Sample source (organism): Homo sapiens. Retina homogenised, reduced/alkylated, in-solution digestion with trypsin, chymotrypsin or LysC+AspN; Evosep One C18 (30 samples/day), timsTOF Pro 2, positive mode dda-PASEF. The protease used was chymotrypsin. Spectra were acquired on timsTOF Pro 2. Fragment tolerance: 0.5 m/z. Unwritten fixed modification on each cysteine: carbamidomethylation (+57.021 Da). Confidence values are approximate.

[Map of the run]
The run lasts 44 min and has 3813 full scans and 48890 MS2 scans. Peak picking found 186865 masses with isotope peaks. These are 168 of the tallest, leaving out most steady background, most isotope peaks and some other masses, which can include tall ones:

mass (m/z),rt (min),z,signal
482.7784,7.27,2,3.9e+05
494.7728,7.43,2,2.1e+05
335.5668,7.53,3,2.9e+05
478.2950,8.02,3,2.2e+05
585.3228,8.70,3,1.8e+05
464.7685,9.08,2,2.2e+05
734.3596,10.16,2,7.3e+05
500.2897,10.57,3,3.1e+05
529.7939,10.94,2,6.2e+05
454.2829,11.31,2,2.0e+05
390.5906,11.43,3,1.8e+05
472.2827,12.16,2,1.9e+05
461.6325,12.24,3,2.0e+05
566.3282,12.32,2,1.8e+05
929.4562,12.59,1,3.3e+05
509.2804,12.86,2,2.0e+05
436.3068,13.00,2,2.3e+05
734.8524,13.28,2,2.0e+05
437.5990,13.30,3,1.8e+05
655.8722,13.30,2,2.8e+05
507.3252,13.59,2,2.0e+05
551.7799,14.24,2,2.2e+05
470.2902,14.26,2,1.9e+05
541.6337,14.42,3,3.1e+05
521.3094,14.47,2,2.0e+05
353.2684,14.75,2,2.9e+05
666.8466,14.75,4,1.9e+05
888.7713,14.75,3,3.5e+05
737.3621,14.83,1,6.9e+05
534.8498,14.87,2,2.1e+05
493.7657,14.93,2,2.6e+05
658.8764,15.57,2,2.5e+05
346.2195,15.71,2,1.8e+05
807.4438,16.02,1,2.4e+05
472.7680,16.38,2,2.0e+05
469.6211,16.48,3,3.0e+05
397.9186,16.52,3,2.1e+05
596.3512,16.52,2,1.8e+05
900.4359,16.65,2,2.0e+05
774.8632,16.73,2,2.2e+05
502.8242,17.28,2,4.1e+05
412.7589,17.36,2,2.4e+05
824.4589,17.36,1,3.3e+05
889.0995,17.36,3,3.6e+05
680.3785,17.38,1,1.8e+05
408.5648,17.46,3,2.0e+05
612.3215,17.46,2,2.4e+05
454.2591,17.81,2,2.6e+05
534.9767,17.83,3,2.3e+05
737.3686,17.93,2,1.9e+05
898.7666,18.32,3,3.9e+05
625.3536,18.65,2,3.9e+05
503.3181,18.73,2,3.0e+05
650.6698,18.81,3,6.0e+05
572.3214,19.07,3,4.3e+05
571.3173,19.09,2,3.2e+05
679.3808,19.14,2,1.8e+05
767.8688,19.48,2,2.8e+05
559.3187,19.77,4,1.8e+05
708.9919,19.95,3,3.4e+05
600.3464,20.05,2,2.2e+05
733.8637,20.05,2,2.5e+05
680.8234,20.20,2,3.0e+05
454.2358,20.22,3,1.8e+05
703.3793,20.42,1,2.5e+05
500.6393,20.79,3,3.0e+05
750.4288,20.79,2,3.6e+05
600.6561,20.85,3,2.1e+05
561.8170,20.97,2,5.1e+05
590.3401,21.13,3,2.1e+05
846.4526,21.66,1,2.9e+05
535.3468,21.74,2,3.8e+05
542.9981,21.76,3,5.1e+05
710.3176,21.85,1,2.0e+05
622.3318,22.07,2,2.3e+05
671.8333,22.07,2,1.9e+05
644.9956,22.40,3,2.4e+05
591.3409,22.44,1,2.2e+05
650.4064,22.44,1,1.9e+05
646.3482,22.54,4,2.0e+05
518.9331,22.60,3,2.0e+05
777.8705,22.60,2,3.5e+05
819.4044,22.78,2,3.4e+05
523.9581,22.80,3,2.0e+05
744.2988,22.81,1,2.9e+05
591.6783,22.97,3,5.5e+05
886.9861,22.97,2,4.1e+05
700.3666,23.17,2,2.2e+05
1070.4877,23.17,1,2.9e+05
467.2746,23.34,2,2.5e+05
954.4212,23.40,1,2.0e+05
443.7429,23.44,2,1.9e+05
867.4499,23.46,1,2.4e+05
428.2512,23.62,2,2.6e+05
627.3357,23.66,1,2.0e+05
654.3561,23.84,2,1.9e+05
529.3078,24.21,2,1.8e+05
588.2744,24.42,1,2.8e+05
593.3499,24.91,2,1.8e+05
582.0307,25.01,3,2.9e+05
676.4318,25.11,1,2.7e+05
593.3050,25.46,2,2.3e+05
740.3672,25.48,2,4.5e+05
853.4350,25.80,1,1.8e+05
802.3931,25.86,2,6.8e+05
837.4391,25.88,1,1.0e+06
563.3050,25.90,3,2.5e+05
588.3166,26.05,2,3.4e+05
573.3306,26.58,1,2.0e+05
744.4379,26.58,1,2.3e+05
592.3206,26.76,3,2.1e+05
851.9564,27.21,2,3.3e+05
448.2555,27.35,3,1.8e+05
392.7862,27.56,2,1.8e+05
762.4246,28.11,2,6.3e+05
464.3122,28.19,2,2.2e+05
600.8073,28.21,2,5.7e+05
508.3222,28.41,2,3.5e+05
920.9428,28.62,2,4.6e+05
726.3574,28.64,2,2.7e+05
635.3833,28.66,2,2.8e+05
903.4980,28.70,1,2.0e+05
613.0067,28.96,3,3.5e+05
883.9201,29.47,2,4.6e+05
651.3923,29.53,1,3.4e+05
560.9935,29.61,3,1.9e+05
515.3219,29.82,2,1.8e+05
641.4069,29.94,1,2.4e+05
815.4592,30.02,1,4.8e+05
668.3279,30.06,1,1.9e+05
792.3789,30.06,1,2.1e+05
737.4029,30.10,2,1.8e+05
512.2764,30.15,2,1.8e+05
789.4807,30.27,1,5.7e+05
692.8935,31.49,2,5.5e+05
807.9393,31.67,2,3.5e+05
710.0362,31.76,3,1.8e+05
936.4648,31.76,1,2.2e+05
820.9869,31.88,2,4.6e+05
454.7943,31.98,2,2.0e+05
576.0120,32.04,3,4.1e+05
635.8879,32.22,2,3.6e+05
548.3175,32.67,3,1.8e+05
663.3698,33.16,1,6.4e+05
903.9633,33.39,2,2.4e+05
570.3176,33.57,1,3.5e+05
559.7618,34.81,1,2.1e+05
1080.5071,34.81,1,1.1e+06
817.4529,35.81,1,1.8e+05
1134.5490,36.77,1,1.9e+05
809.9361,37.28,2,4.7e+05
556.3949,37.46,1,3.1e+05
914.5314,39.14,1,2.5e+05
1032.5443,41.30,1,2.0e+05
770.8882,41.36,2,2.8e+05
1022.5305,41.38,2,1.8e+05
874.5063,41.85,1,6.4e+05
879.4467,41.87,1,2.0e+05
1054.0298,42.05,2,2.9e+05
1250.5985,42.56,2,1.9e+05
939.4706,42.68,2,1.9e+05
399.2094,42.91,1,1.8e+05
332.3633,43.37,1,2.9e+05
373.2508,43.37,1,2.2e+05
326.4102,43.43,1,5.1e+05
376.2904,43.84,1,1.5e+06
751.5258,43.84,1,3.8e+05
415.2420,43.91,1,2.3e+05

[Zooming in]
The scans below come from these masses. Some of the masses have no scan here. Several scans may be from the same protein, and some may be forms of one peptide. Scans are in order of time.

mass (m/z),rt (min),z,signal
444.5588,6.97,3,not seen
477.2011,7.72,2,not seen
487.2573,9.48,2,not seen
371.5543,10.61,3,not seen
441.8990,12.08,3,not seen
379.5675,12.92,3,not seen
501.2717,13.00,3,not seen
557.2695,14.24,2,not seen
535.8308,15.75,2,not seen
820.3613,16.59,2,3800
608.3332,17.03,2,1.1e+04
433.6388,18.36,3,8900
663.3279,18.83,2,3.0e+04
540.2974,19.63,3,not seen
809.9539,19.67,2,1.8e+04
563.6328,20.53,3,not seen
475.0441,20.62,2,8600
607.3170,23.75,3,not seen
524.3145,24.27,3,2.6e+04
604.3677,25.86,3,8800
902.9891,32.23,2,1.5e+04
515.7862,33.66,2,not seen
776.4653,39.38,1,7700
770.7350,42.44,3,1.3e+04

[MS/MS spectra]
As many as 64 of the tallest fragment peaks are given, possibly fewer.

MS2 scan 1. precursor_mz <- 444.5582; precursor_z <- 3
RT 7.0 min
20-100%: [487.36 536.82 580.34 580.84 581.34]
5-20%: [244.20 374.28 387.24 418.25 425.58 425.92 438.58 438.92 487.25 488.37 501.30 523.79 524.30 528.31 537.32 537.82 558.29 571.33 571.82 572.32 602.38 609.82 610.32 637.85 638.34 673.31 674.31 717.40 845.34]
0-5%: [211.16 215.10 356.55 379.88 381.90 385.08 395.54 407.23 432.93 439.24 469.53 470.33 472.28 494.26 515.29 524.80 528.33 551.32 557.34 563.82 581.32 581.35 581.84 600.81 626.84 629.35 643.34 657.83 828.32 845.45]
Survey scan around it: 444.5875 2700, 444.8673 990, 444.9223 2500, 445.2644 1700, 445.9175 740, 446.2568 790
Suggested sequence: GDSARQDDARKL 99%
What each peak is: 387.24 is y10+++ | 425.92 is y11+++ | 438.58 is p-H2O+++ | 487.36 is y4+ | 488.37 is y4+ isotope | 501.30 is y8++ | 536.82 is y9++ or b10++ | 580.34 is y10++ | 600.81 is b11++ | 602.38 is y5+ | 637.85 is y11++ | 717.40 is y6+ | 845.34 is b8+

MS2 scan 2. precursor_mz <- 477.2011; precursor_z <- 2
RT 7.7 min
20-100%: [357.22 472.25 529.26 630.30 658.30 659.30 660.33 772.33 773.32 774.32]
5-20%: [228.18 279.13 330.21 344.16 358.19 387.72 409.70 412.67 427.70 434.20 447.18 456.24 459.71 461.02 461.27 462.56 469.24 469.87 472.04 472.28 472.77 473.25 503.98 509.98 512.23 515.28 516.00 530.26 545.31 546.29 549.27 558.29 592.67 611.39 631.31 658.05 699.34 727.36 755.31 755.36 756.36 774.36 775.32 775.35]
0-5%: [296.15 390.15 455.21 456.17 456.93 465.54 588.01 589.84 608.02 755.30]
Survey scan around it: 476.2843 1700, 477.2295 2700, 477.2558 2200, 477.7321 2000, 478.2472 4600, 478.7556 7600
Suggested sequence: RAEDGENY 99%
What each peak is: 228.18 is b2+ | 279.13 is y2-NH3+ | 296.15 is y2+ | 357.22 is b3+ | 358.19 is b3+ isotope | 455.21 is b4-NH3+ | 472.25 is b4+ | 512.23 is b5-NH3+ | 529.26 is b5+ | 530.26 is b5+ isotope | 658.30 is b6+ | 659.30 is b6+ isotope | 755.36 is b7-NH3+ | 756.36 is b7-NH3+ isotope | 772.33 is b7+ | 773.32 is b7+ isotope

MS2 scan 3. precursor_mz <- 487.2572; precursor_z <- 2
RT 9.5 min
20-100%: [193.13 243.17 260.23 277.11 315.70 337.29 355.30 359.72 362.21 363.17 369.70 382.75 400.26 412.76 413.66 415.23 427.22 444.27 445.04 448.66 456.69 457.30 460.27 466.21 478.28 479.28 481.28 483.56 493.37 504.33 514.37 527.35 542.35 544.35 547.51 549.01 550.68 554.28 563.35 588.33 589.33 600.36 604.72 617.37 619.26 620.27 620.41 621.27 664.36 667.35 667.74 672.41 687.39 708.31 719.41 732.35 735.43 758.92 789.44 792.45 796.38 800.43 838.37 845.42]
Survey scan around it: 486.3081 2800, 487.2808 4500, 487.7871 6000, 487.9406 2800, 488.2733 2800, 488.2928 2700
Suggested sequence: KIIHQDGY 99%
What each peak is: 337.29 is b3-H2O+ | 355.30 is b3+ | 478.28 is p-H2O++ | 619.26 is y5+ | 732.35 is y6+ | 735.43 is b6+ | 792.45 is b7+ | 845.42 is y7+

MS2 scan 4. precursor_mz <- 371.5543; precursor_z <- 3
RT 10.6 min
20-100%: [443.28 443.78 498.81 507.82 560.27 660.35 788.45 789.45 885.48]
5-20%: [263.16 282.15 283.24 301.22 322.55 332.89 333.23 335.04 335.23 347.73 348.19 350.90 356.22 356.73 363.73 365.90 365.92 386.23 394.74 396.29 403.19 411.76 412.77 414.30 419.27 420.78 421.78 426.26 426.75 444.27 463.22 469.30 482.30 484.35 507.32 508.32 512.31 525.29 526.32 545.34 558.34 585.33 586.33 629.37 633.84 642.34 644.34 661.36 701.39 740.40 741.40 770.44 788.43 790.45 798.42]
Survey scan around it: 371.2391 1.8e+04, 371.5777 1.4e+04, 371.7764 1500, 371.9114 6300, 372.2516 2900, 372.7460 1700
Suggested sequence: VKPKDMLGPK 99%
What each peak is: 283.24 is y3-H2O+ | 301.22 is y3+ | 394.74 is y7++ | 396.29 is y4-H2O+ | 414.30 is y4+ | 426.26 is b8-H2O++ | 443.28 is y8++ | 507.32 is y9++ | 545.34 is y5+ | 642.34 is y6-H2O+ | 660.35 is y6+ | 661.36 is y6+ isotope | 770.44 is y7-H2O+ | 788.45 is y7+ | 789.45 is y7+ isotope | 885.48 is y8+

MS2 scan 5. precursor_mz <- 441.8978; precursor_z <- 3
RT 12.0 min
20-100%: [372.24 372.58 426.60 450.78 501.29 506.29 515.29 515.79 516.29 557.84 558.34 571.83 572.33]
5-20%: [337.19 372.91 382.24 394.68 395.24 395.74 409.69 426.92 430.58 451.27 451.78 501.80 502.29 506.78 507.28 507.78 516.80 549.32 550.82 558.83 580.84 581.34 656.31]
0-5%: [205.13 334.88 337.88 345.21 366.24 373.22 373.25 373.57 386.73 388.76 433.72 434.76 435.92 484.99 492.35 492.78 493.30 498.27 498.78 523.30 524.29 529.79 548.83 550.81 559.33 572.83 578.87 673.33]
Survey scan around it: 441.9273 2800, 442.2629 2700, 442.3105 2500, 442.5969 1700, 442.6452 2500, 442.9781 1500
Suggested sequence: NMRRDVKEIY 99%
What each peak is: 337.19 is b5++ | 450.78 is b7++ | 506.29 is b8-H2O++ | 515.29 is b8++ | 558.34 is b4+ | 571.83 is b9++ | 673.33 is b5+

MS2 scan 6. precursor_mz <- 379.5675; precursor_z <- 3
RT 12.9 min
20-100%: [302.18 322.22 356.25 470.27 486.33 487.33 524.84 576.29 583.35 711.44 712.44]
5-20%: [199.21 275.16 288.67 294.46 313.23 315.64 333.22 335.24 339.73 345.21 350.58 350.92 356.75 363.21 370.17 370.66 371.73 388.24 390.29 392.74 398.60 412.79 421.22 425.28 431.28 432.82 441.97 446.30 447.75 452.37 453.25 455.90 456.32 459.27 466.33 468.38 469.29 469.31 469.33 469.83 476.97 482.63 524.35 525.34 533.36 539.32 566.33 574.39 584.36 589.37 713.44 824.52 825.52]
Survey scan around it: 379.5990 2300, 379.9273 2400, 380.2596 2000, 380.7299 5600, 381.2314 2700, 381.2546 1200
Suggested sequence: AQIIKIGRTH 99%
What each peak is: 313.23 is b3+ | 356.25 is y6++ | 412.79 is y7++ | 453.25 is y4-NH3+ | 469.31 is y8++ | 470.27 is y4+ | 533.36 is y9++ | 566.33 is y5-NH3+ | 583.35 is y5+ | 584.36 is y5+ isotope | 711.44 is y6+ | 712.44 is y6+ isotope | 824.52 is y7+ | 825.52 is y7+ isotope

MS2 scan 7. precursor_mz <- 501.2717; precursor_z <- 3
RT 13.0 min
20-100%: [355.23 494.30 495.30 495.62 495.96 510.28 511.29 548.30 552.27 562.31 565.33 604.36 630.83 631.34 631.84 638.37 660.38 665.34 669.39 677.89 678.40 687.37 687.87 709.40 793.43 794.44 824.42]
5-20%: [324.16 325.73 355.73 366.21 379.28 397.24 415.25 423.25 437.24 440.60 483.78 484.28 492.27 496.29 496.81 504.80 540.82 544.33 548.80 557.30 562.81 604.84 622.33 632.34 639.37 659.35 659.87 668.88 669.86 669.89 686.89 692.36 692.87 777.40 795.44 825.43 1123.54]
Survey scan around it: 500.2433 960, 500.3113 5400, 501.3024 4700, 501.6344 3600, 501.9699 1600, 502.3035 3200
Suggested sequence: KLHDALDAKSKEF 99%
What each peak is: 355.23 is y6++ | 379.28 is b3+ | 397.24 is b7++ | 423.25 is y3+ | 492.27 is y4-H2O+ | 494.30 is b4+ | 495.30 is p-H2O+++ | 504.80 is y9++ | 510.28 is y4+ | 511.29 is y4+ isotope | 548.30 is b5-NH3+ | 562.31 is y10++ | 565.33 is b5+ | 604.36 is b11++ | 630.83 is y11++ | 638.37 is y5+ | 639.37 is y5+ isotope | 659.87 is b12-H2O++ | 668.88 is b12++ | 678.40 is b6+ | 687.37 is y12++ | 692.36 is y6-NH3+ | 709.40 is y6+ | 793.43 is b7+ | 824.42 is y7+ | 825.43 is y7+ isotope | 1123.54 is y10+

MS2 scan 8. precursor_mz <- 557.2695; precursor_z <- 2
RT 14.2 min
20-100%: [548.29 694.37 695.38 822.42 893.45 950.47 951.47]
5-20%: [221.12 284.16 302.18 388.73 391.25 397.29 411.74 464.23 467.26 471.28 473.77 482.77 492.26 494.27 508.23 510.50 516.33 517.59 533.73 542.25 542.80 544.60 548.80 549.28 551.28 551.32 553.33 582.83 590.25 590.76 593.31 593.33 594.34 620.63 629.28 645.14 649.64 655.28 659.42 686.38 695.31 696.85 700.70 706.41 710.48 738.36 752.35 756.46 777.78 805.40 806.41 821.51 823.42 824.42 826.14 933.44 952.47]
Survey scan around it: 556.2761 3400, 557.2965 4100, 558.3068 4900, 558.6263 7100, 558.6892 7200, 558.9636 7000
Suggested sequence: YGAQTVRSTM 99%
What each peak is: 221.12 is b2+ | 388.73 is b7++ | 411.74 is y7++ | 482.77 is b9++ | 494.27 is y4+ | 548.29 is p-H2O++ | 593.33 is y5+ | 694.37 is y6+ | 695.31 is y6+ isotope | 805.40 is y7-NH3+ | 822.42 is y7+ | 823.42 is y7+ isotope | 893.45 is y8+ | 933.44 is y9-NH3+ | 950.47 is y9+ | 951.47 is y9+ isotope

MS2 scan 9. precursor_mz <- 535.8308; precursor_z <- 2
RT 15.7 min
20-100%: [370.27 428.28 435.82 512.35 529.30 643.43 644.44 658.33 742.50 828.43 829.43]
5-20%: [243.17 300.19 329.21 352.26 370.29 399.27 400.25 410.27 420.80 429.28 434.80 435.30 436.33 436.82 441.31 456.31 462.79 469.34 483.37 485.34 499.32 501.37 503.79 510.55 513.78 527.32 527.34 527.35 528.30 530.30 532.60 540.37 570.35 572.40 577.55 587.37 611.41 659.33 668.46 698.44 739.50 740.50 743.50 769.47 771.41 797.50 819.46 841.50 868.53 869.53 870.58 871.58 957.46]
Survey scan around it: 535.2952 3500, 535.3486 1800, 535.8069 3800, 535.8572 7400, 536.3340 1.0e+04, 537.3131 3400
Suggested sequence: AEKVAAKVAAL 99%
What each peak is: 329.21 is b3+ | 400.25 is a4+ | 410.27 is b4-H2O+ | 428.28 is b4+ | 429.28 is b4+ isotope | 435.82 is y9++ | 483.37 is y5-H2O+ | 499.32 is b5+ | 501.37 is y5+ | 570.35 is b6+ | 572.40 is y6+ | 643.43 is y7+ | 644.44 is y7+ isotope | 698.44 is b7+ | 742.50 is y8+ | 743.50 is y8+ isotope | 769.47 is a8+ | 797.50 is b8+ | 868.53 is b9+ | 870.58 is y9+ | 871.58 is y9+ isotope

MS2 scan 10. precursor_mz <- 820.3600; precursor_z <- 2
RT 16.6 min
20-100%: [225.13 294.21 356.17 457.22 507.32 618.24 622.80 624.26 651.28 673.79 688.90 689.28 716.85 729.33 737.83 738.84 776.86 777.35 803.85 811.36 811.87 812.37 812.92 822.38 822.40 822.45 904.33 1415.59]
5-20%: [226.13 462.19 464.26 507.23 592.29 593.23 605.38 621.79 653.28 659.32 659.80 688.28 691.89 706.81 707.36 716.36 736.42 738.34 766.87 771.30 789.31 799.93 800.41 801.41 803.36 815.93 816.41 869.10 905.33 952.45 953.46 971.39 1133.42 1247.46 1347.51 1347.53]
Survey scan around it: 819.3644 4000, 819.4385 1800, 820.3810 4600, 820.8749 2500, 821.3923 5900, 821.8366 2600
Suggested sequence: SHMTCATDTQNVKF 99%
What each peak is: 225.13 is b2+ | 294.21 is y2+ | 356.17 is b3+ | 457.22 is b4+ | 507.32 is y4+ | 592.29 is y10++ | 624.26 is b11++ | 673.79 is b12++ | 688.28 is b6+ | 736.42 is y6+ | 737.83 is b13++ | 771.30 is b7-H2O+ | 776.86 is y13++ | 789.31 is b7+ | 811.36 is p-H2O++ | 904.33 is b8+ | 905.33 is b8+ isotope | 952.45 is y8+ | 1133.42 is b10+ | 1247.46 is b11+ | 1415.59 is y12+

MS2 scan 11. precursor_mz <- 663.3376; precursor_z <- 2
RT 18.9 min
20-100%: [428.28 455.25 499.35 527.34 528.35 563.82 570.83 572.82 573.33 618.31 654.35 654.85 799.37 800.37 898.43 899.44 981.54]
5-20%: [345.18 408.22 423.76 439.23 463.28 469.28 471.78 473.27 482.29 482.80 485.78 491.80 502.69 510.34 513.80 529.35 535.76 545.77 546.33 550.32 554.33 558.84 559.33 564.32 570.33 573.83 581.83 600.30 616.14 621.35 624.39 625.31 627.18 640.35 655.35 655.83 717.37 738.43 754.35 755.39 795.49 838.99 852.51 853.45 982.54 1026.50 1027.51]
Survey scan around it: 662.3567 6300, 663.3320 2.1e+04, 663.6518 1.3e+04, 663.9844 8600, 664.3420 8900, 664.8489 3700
Suggested sequence: GELKVPNDKYY 99%
What each peak is: 345.18 is y2+ | 428.28 is b4+ | 455.25 is y3-H2O+ | 473.27 is y3+ | 510.34 is b5-NH3+ | 513.80 is y8++ | 527.34 is b5+ | 570.33 is y9++ or y4-H2O+ | 572.82 is b10++ | 624.39 is b6+ | 654.35 is p-H2O++ | 738.43 is b7+ | 799.37 is y6+ | 800.37 is y6+ isotope | 853.45 is b8+ | 898.43 is y7+ | 899.44 is y7+ isotope | 981.54 is b9+ | 982.54 is b9+ isotope | 1026.50 is y8+

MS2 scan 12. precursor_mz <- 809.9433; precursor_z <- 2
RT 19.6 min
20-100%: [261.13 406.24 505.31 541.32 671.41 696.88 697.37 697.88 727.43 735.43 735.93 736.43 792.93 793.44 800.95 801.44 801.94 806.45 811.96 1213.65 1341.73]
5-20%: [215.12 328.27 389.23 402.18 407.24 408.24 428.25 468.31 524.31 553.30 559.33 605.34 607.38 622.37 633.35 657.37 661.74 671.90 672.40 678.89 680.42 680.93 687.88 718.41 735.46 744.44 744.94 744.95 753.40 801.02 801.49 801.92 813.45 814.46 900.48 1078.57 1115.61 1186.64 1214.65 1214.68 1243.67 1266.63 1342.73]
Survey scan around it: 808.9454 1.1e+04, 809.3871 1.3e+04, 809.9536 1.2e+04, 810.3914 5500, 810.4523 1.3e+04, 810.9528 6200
Suggested sequence: LLGAGESGKSTIVKQM 99%
What each peak is: 261.13 is y2-NH3+ | 389.23 is y3-NH3+ | 406.24 is y3+ | 407.24 is y3+ isotope | 505.31 is y4+ | 541.32 is b6+ | 607.38 is b13++ | 657.37 is a8+ | 671.41 is b14++ | 696.88 is y14++ | 735.43 is b15++ | 753.40 is y15++ | 800.95 is p-H2O++ | 806.45 is y7+ | 813.45 is b9+ | 900.48 is b10+ | 1078.57 is y10+ | 1213.65 is b13+ | 1214.65 is b13+ isotope | 1341.73 is b14+ | 1342.73 is b14+ isotope

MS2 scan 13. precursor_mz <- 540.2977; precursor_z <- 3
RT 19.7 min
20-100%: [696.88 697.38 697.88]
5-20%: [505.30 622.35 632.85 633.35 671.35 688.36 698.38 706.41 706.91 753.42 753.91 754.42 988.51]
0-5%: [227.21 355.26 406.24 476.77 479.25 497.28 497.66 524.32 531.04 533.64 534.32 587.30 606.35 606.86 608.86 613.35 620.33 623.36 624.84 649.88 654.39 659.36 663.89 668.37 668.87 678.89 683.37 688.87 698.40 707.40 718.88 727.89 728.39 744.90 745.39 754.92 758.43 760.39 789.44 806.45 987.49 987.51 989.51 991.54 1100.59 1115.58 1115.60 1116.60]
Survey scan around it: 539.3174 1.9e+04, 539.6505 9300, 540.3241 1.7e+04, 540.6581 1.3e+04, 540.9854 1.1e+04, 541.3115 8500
Same neutral mass as scan 12, in a different charge state and at about the same time. The peaks in common include scan 12's y3+, y4+, y7+, y14++ and y15++.
Suggested sequence: LLGAGESGKSTIVKQM 99%
What each peak is: 227.21 is b2+ | 355.26 is b4+ | 406.24 is y3+ | 505.30 is y4+ | 632.85 is y12++ | 696.88 is y14++ | 753.42 is y15++ | 806.45 is y7+ | 991.54 is y9+

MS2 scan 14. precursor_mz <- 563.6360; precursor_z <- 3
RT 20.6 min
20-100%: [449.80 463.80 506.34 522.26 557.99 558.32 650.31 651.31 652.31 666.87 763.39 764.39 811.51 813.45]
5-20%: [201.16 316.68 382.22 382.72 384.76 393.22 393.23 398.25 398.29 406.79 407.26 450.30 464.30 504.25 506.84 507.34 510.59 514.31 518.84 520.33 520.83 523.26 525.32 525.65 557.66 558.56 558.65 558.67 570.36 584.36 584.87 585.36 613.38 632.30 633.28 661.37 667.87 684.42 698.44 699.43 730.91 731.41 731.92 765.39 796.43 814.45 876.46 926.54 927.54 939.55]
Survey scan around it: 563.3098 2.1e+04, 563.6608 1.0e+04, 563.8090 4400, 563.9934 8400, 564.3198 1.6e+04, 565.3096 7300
Suggested sequence: DIKKQAEILQESRM 99%
What each peak is: 201.16 is a2+ | 382.22 is y6++ | 393.22 is y3+ | 398.25 is b7-H2O++ | 407.26 is b7++ | 463.80 is b8++ | 504.25 is y4-H2O+ | 520.33 is b9++ | 522.26 is y4+ | 523.26 is y4+ isotope | 525.65 is y13+++ | 557.99 is p-H2O+++ | 584.36 is b10++ | 585.36 is a5+ | 613.38 is b5+ | 632.30 is y5-H2O+ | 633.28 is y5-NH3+ | 650.31 is y5+ | 651.31 is y5+ isotope | 666.87 is y11++ | 684.42 is b6+ | 730.91 is y12++ | 763.39 is y6+ | 764.39 is y6+ isotope | 796.43 is b7-NH3+ | 813.45 is b7+ | 814.45 is b7+ isotope | 876.46 is y7+ | 926.54 is b8+ | 927.54 is b8+ isotope

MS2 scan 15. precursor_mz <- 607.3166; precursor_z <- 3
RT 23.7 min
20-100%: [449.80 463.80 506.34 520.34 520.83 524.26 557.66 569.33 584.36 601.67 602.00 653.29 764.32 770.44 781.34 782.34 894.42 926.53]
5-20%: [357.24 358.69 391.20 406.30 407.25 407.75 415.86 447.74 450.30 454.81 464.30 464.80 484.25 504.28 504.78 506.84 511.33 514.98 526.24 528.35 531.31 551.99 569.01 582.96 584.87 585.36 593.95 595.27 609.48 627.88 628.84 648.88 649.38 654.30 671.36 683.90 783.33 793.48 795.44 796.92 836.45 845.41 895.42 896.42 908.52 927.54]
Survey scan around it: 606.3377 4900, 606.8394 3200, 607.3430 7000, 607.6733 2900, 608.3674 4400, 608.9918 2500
Compared with scan 14, the neutral mass is about 131.04 Da heavier. Recurring here: that scan's b7++, b8+, b8++, b9++ and b10++. Shifted by that mass, divided by the ion's charge: that scan's y3+ to 524.26 (y4+ here), y4+ to 653.29 (y5+ here), y5+ to 781.34 (y6+ here), y6+ to 894.42 (y7+ here), y6++ to 447.74 (y7++ here).
Suggested sequence: DIKKQAEILQESRMM 99%
What each peak is: 357.24 is b3+ | 391.20 is y6++ | 407.25 is b7++ | 447.74 is y7++ | 454.81 is b8-H2O++ | 463.80 is b8++ | 504.28 is y8++ | 511.33 is b9-H2O++ | 520.34 is b9++ | 524.26 is y4+ | 557.66 is b14+++ | 584.36 is b10++ | 601.67 is p-H2O+++ | 648.88 is b11++ | 653.29 is y5+ | 654.30 is y5+ isotope | 764.32 is y6-NH3+ | 770.44 is b13++ | 781.34 is y6+ | 782.34 is y6+ isotope | 795.44 is b7-H2O+ | 894.42 is y7+ | 895.42 is y7+ isotope | 908.52 is b8-H2O+ | 926.53 is b8+ | 927.54 is b8+ isotope

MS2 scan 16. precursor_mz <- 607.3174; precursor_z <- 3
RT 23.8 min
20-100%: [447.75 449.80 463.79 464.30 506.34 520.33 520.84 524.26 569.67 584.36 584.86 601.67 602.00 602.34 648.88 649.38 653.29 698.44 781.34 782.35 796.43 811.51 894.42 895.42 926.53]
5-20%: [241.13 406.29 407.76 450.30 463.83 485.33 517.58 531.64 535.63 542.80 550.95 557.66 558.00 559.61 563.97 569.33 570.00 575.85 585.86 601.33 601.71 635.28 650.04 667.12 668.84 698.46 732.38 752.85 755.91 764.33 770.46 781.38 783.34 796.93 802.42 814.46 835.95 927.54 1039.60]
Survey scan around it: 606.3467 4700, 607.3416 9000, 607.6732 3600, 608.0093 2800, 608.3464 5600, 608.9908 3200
The same precursor as scan 15 and at about the same time. The peaks in common include scan 15's b10++, b11++, b13++, y4+, y5+, y6+, y7+ and y7++.
Suggested sequence: DIKKQAEILQESRMM 99%
What each peak is: 447.75 is y7++ | 463.79 is b8++ | 485.33 is b4+ | 520.33 is b9++ | 524.26 is y4+ | 531.64 is y13+++ | 584.36 is b10++ | 601.67 is p-H2O+++ | 635.28 is y5-H2O+ | 648.88 is b11++ | 653.29 is y5+ | 732.38 is y12++ | 764.33 is y6-NH3+ | 770.46 is b13++ | 781.34 is y6+ | 796.43 is y13++ or b7-NH3+ | 835.95 is b14++ | 894.42 is y7+ | 926.53 is b8+ | 927.54 is b8+ isotope | 1039.60 is b9+

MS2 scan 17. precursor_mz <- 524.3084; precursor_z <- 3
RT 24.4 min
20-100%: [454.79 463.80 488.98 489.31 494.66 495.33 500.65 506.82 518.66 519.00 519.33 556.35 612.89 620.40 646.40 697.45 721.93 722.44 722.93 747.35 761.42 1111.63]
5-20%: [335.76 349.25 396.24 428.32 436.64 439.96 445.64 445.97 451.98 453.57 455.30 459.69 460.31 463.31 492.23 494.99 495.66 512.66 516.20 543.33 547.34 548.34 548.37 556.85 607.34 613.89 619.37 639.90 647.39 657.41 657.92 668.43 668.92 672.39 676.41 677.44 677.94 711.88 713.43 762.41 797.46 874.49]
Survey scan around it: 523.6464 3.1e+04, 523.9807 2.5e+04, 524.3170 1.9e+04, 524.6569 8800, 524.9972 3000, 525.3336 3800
Suggested sequence: KEARLVLDSVKLEA 99%
What each peak is: 349.25 is b6++ | 460.31 is y4+ | 463.31 is b8++ | 494.66 is b13+++ | 506.82 is b9++ | 518.66 is p-H2O+++ | 556.35 is b10++ | 620.40 is b11++ | 646.40 is y6+ | 657.41 is y12++ | 697.45 is b6+ | 721.93 is y13++ | 761.42 is y7+ | 762.41 is y7+ isotope | 874.49 is y8+ | 1111.63 is b10+

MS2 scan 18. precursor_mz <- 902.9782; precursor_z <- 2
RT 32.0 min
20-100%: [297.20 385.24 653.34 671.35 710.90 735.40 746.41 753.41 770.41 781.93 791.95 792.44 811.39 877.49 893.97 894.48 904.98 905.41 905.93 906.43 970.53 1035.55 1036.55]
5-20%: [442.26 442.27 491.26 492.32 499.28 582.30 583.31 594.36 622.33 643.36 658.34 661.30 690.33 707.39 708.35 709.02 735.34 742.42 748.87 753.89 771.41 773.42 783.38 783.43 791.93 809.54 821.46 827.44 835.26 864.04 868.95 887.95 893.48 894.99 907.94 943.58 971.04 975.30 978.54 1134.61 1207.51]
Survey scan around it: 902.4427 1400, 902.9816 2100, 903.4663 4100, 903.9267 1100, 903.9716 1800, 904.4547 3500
Suggested sequence: ELAAGGTAVGTGLNTRIGF 99%
What each peak is: 385.24 is b4+ | 442.26 is b5+ | 492.32 is y4+ | 499.28 is b6+ | 582.30 is b7-H2O+ | 643.36 is a8+ | 653.34 is b8-H2O+ | 671.35 is b8+ | 690.33 is y6-NH3+ | 707.39 is y6+ | 710.90 is y15++ | 735.40 is b16++ | 742.42 is a9+ | 746.41 is y16++ | 770.41 is b9+ | 771.41 is b9+ isotope | 781.93 is y17++ | 827.44 is b10+ | 877.49 is y8+ | 893.97 is p-H2O++ | 978.54 is y9+ | 1035.55 is y10+ | 1036.55 is y10+ isotope | 1134.61 is y11+

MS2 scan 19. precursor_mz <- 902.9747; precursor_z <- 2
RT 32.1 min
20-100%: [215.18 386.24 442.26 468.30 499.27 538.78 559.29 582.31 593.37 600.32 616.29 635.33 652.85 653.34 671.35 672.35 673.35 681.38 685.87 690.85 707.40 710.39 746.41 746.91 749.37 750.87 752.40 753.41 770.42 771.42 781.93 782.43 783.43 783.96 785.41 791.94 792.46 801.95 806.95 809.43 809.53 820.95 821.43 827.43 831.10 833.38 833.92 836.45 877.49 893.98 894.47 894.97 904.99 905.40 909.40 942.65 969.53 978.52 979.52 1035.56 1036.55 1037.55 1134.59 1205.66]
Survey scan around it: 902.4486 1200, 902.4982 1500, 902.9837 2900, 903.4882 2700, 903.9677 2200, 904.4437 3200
Same precursor as scan 18 and at about the same time. The peaks in common include that scan's b10+, y6+, y8+, y9+, y10+, y11+, y16++ and y17++.
Suggested sequence: ELAAGGTAVGTGLNTRIGF 99%
What each peak is: 215.18 is a2+ | 442.26 is b5+ | 499.27 is b6+ | 582.31 is b7-H2O+ | 593.37 is y5+ | 600.32 is b7+ | 653.34 is b8-H2O+ | 671.35 is b8+ | 707.40 is y6+ | 746.41 is y16++ | 752.40 is b9-H2O+ | 753.41 is b9-H2O+ isotope | 770.42 is b9+ | 781.93 is y17++ | 791.94 is b17++ | 809.43 is b10-H2O+ | 827.43 is b10+ | 877.49 is y8+ | 893.98 is p-H2O++ | 978.52 is y9+ | 1035.56 is y10+ | 1134.59 is y11+ | 1205.66 is y12+

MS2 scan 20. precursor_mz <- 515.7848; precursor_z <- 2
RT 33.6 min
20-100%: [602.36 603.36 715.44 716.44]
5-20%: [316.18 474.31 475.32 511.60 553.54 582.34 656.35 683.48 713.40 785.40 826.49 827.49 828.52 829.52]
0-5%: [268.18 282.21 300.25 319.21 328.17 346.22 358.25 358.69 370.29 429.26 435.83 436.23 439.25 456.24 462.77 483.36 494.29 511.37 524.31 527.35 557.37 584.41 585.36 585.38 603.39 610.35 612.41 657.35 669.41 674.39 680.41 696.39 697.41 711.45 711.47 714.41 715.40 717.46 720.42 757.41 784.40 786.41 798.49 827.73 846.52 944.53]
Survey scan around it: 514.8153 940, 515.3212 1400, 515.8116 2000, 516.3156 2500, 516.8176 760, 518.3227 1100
Suggested sequence: SDIIQRLW 99%
What each peak is: 316.18 is b3+ | 429.26 is b4+ | 456.24 is y3-H2O+ | 474.31 is y3+ | 475.32 is y3+ isotope | 557.37 is b5+ | 585.36 is y4-NH3+ | 602.36 is y4+ | 603.36 is y4+ isotope | 696.39 is b6-NH3+ | 713.40 is b6+ | 714.41 is b6+ isotope | 715.44 is y5+ | 716.44 is y5+ isotope | 826.49 is b7+ | 827.49 is b7+ isotope | 828.52 is y6+ | 829.52 is y6+ isotope

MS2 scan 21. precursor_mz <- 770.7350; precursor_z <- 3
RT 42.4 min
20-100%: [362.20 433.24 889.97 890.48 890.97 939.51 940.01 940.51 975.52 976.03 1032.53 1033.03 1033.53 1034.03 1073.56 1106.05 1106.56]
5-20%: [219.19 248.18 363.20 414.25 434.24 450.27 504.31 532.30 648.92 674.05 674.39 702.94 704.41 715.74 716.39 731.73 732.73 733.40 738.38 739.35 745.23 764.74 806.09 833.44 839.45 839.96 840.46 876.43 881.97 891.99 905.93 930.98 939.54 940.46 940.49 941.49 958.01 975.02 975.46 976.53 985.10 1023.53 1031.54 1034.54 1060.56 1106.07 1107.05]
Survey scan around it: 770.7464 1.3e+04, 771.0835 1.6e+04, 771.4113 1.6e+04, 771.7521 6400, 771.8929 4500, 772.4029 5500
Suggested sequence: VFDAVTDIIIKENLKDCGLF 90%
What each peak is: 219.19 is a2+ | 362.20 is b3+ | 433.24 is b4+ | 434.24 is b4+ isotope | 504.31 is a5+ | 532.30 is b5+ | 739.35 is y6+ | 764.74 is p-H2O+++ | 833.44 is a8+ | 839.45 is y14++ | 889.97 is y15++ | 939.51 is y16++ | 975.52 is y17++ | 1023.53 is y18-H2O++ | 1033.03 is y18++ | 1073.56 is b19++ | 1106.56 is y19++

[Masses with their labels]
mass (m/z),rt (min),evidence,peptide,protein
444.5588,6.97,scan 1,GDSARQDDARKL,GNAT1
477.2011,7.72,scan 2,RAEDGENY,TBCA
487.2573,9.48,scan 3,KIIHQDGY,GNAT1 (or a close relative)
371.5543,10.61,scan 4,VKPKDMLGPK,FH
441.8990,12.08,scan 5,NMRRDVKEIY,GNAT1
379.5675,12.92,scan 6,AQIIKIGRTH,FH
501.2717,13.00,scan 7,KLHDALDAKSKEF,FH
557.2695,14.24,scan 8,YGAQTVRSTM,FH
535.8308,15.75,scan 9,AEKVAAKVAAL,FH
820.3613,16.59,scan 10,SHMTCATDTQNVKF,GNAT1 (or a close relative)
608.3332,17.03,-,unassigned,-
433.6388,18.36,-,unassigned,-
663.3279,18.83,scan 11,GELKVPNDKYY,FH
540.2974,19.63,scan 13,LLGAGESGKSTIVKQM,GNAT1 (or a close relative)
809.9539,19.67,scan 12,LLGAGESGKSTIVKQM,GNAT1 (or a close relative)
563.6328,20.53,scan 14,DIKKQAEILQESRM,TBCA
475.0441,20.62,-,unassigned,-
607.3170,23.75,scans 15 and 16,DIKKQAEILQESRMM,TBCA
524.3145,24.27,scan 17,KEARLVLDSVKLEA,TBCA
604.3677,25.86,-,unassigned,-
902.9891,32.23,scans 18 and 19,ELAAGGTAVGTGLNTRIGF,FH
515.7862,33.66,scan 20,SDIIQRLW,GNAT1
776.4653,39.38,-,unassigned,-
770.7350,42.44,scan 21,VFDAVTDIIIKENLKDCGLF,GNAT1 (or a close relative)

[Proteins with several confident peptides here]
- Scans 1, 3, 5, 10, 12, 13, 20 and 21: 7 peptides of Guanine nucleotide-binding protein G(t) subunit alpha-1 (GNAT1, P11488). These scans cover residues 34-57, 92-103, 120-127 and 307-350 of its 350 residues. 4 of the peptides could also come from a close relative.
- Scans 2, 14, 15, 16 and 17: 4 peptides of Tubulin-specific chaperone A (TBCA, O75347). These scans cover residues 41-63 and 95-108 of its 108 residues.
- Scans 4, 6, 7, 8, 9, 11, 18 and 19: 7 peptides of Fumarate hydratase, mitochondrial (FH, P07954). These scans cover residues 58-77, 213-235, 271-300 and 501-510 of its 510 residues.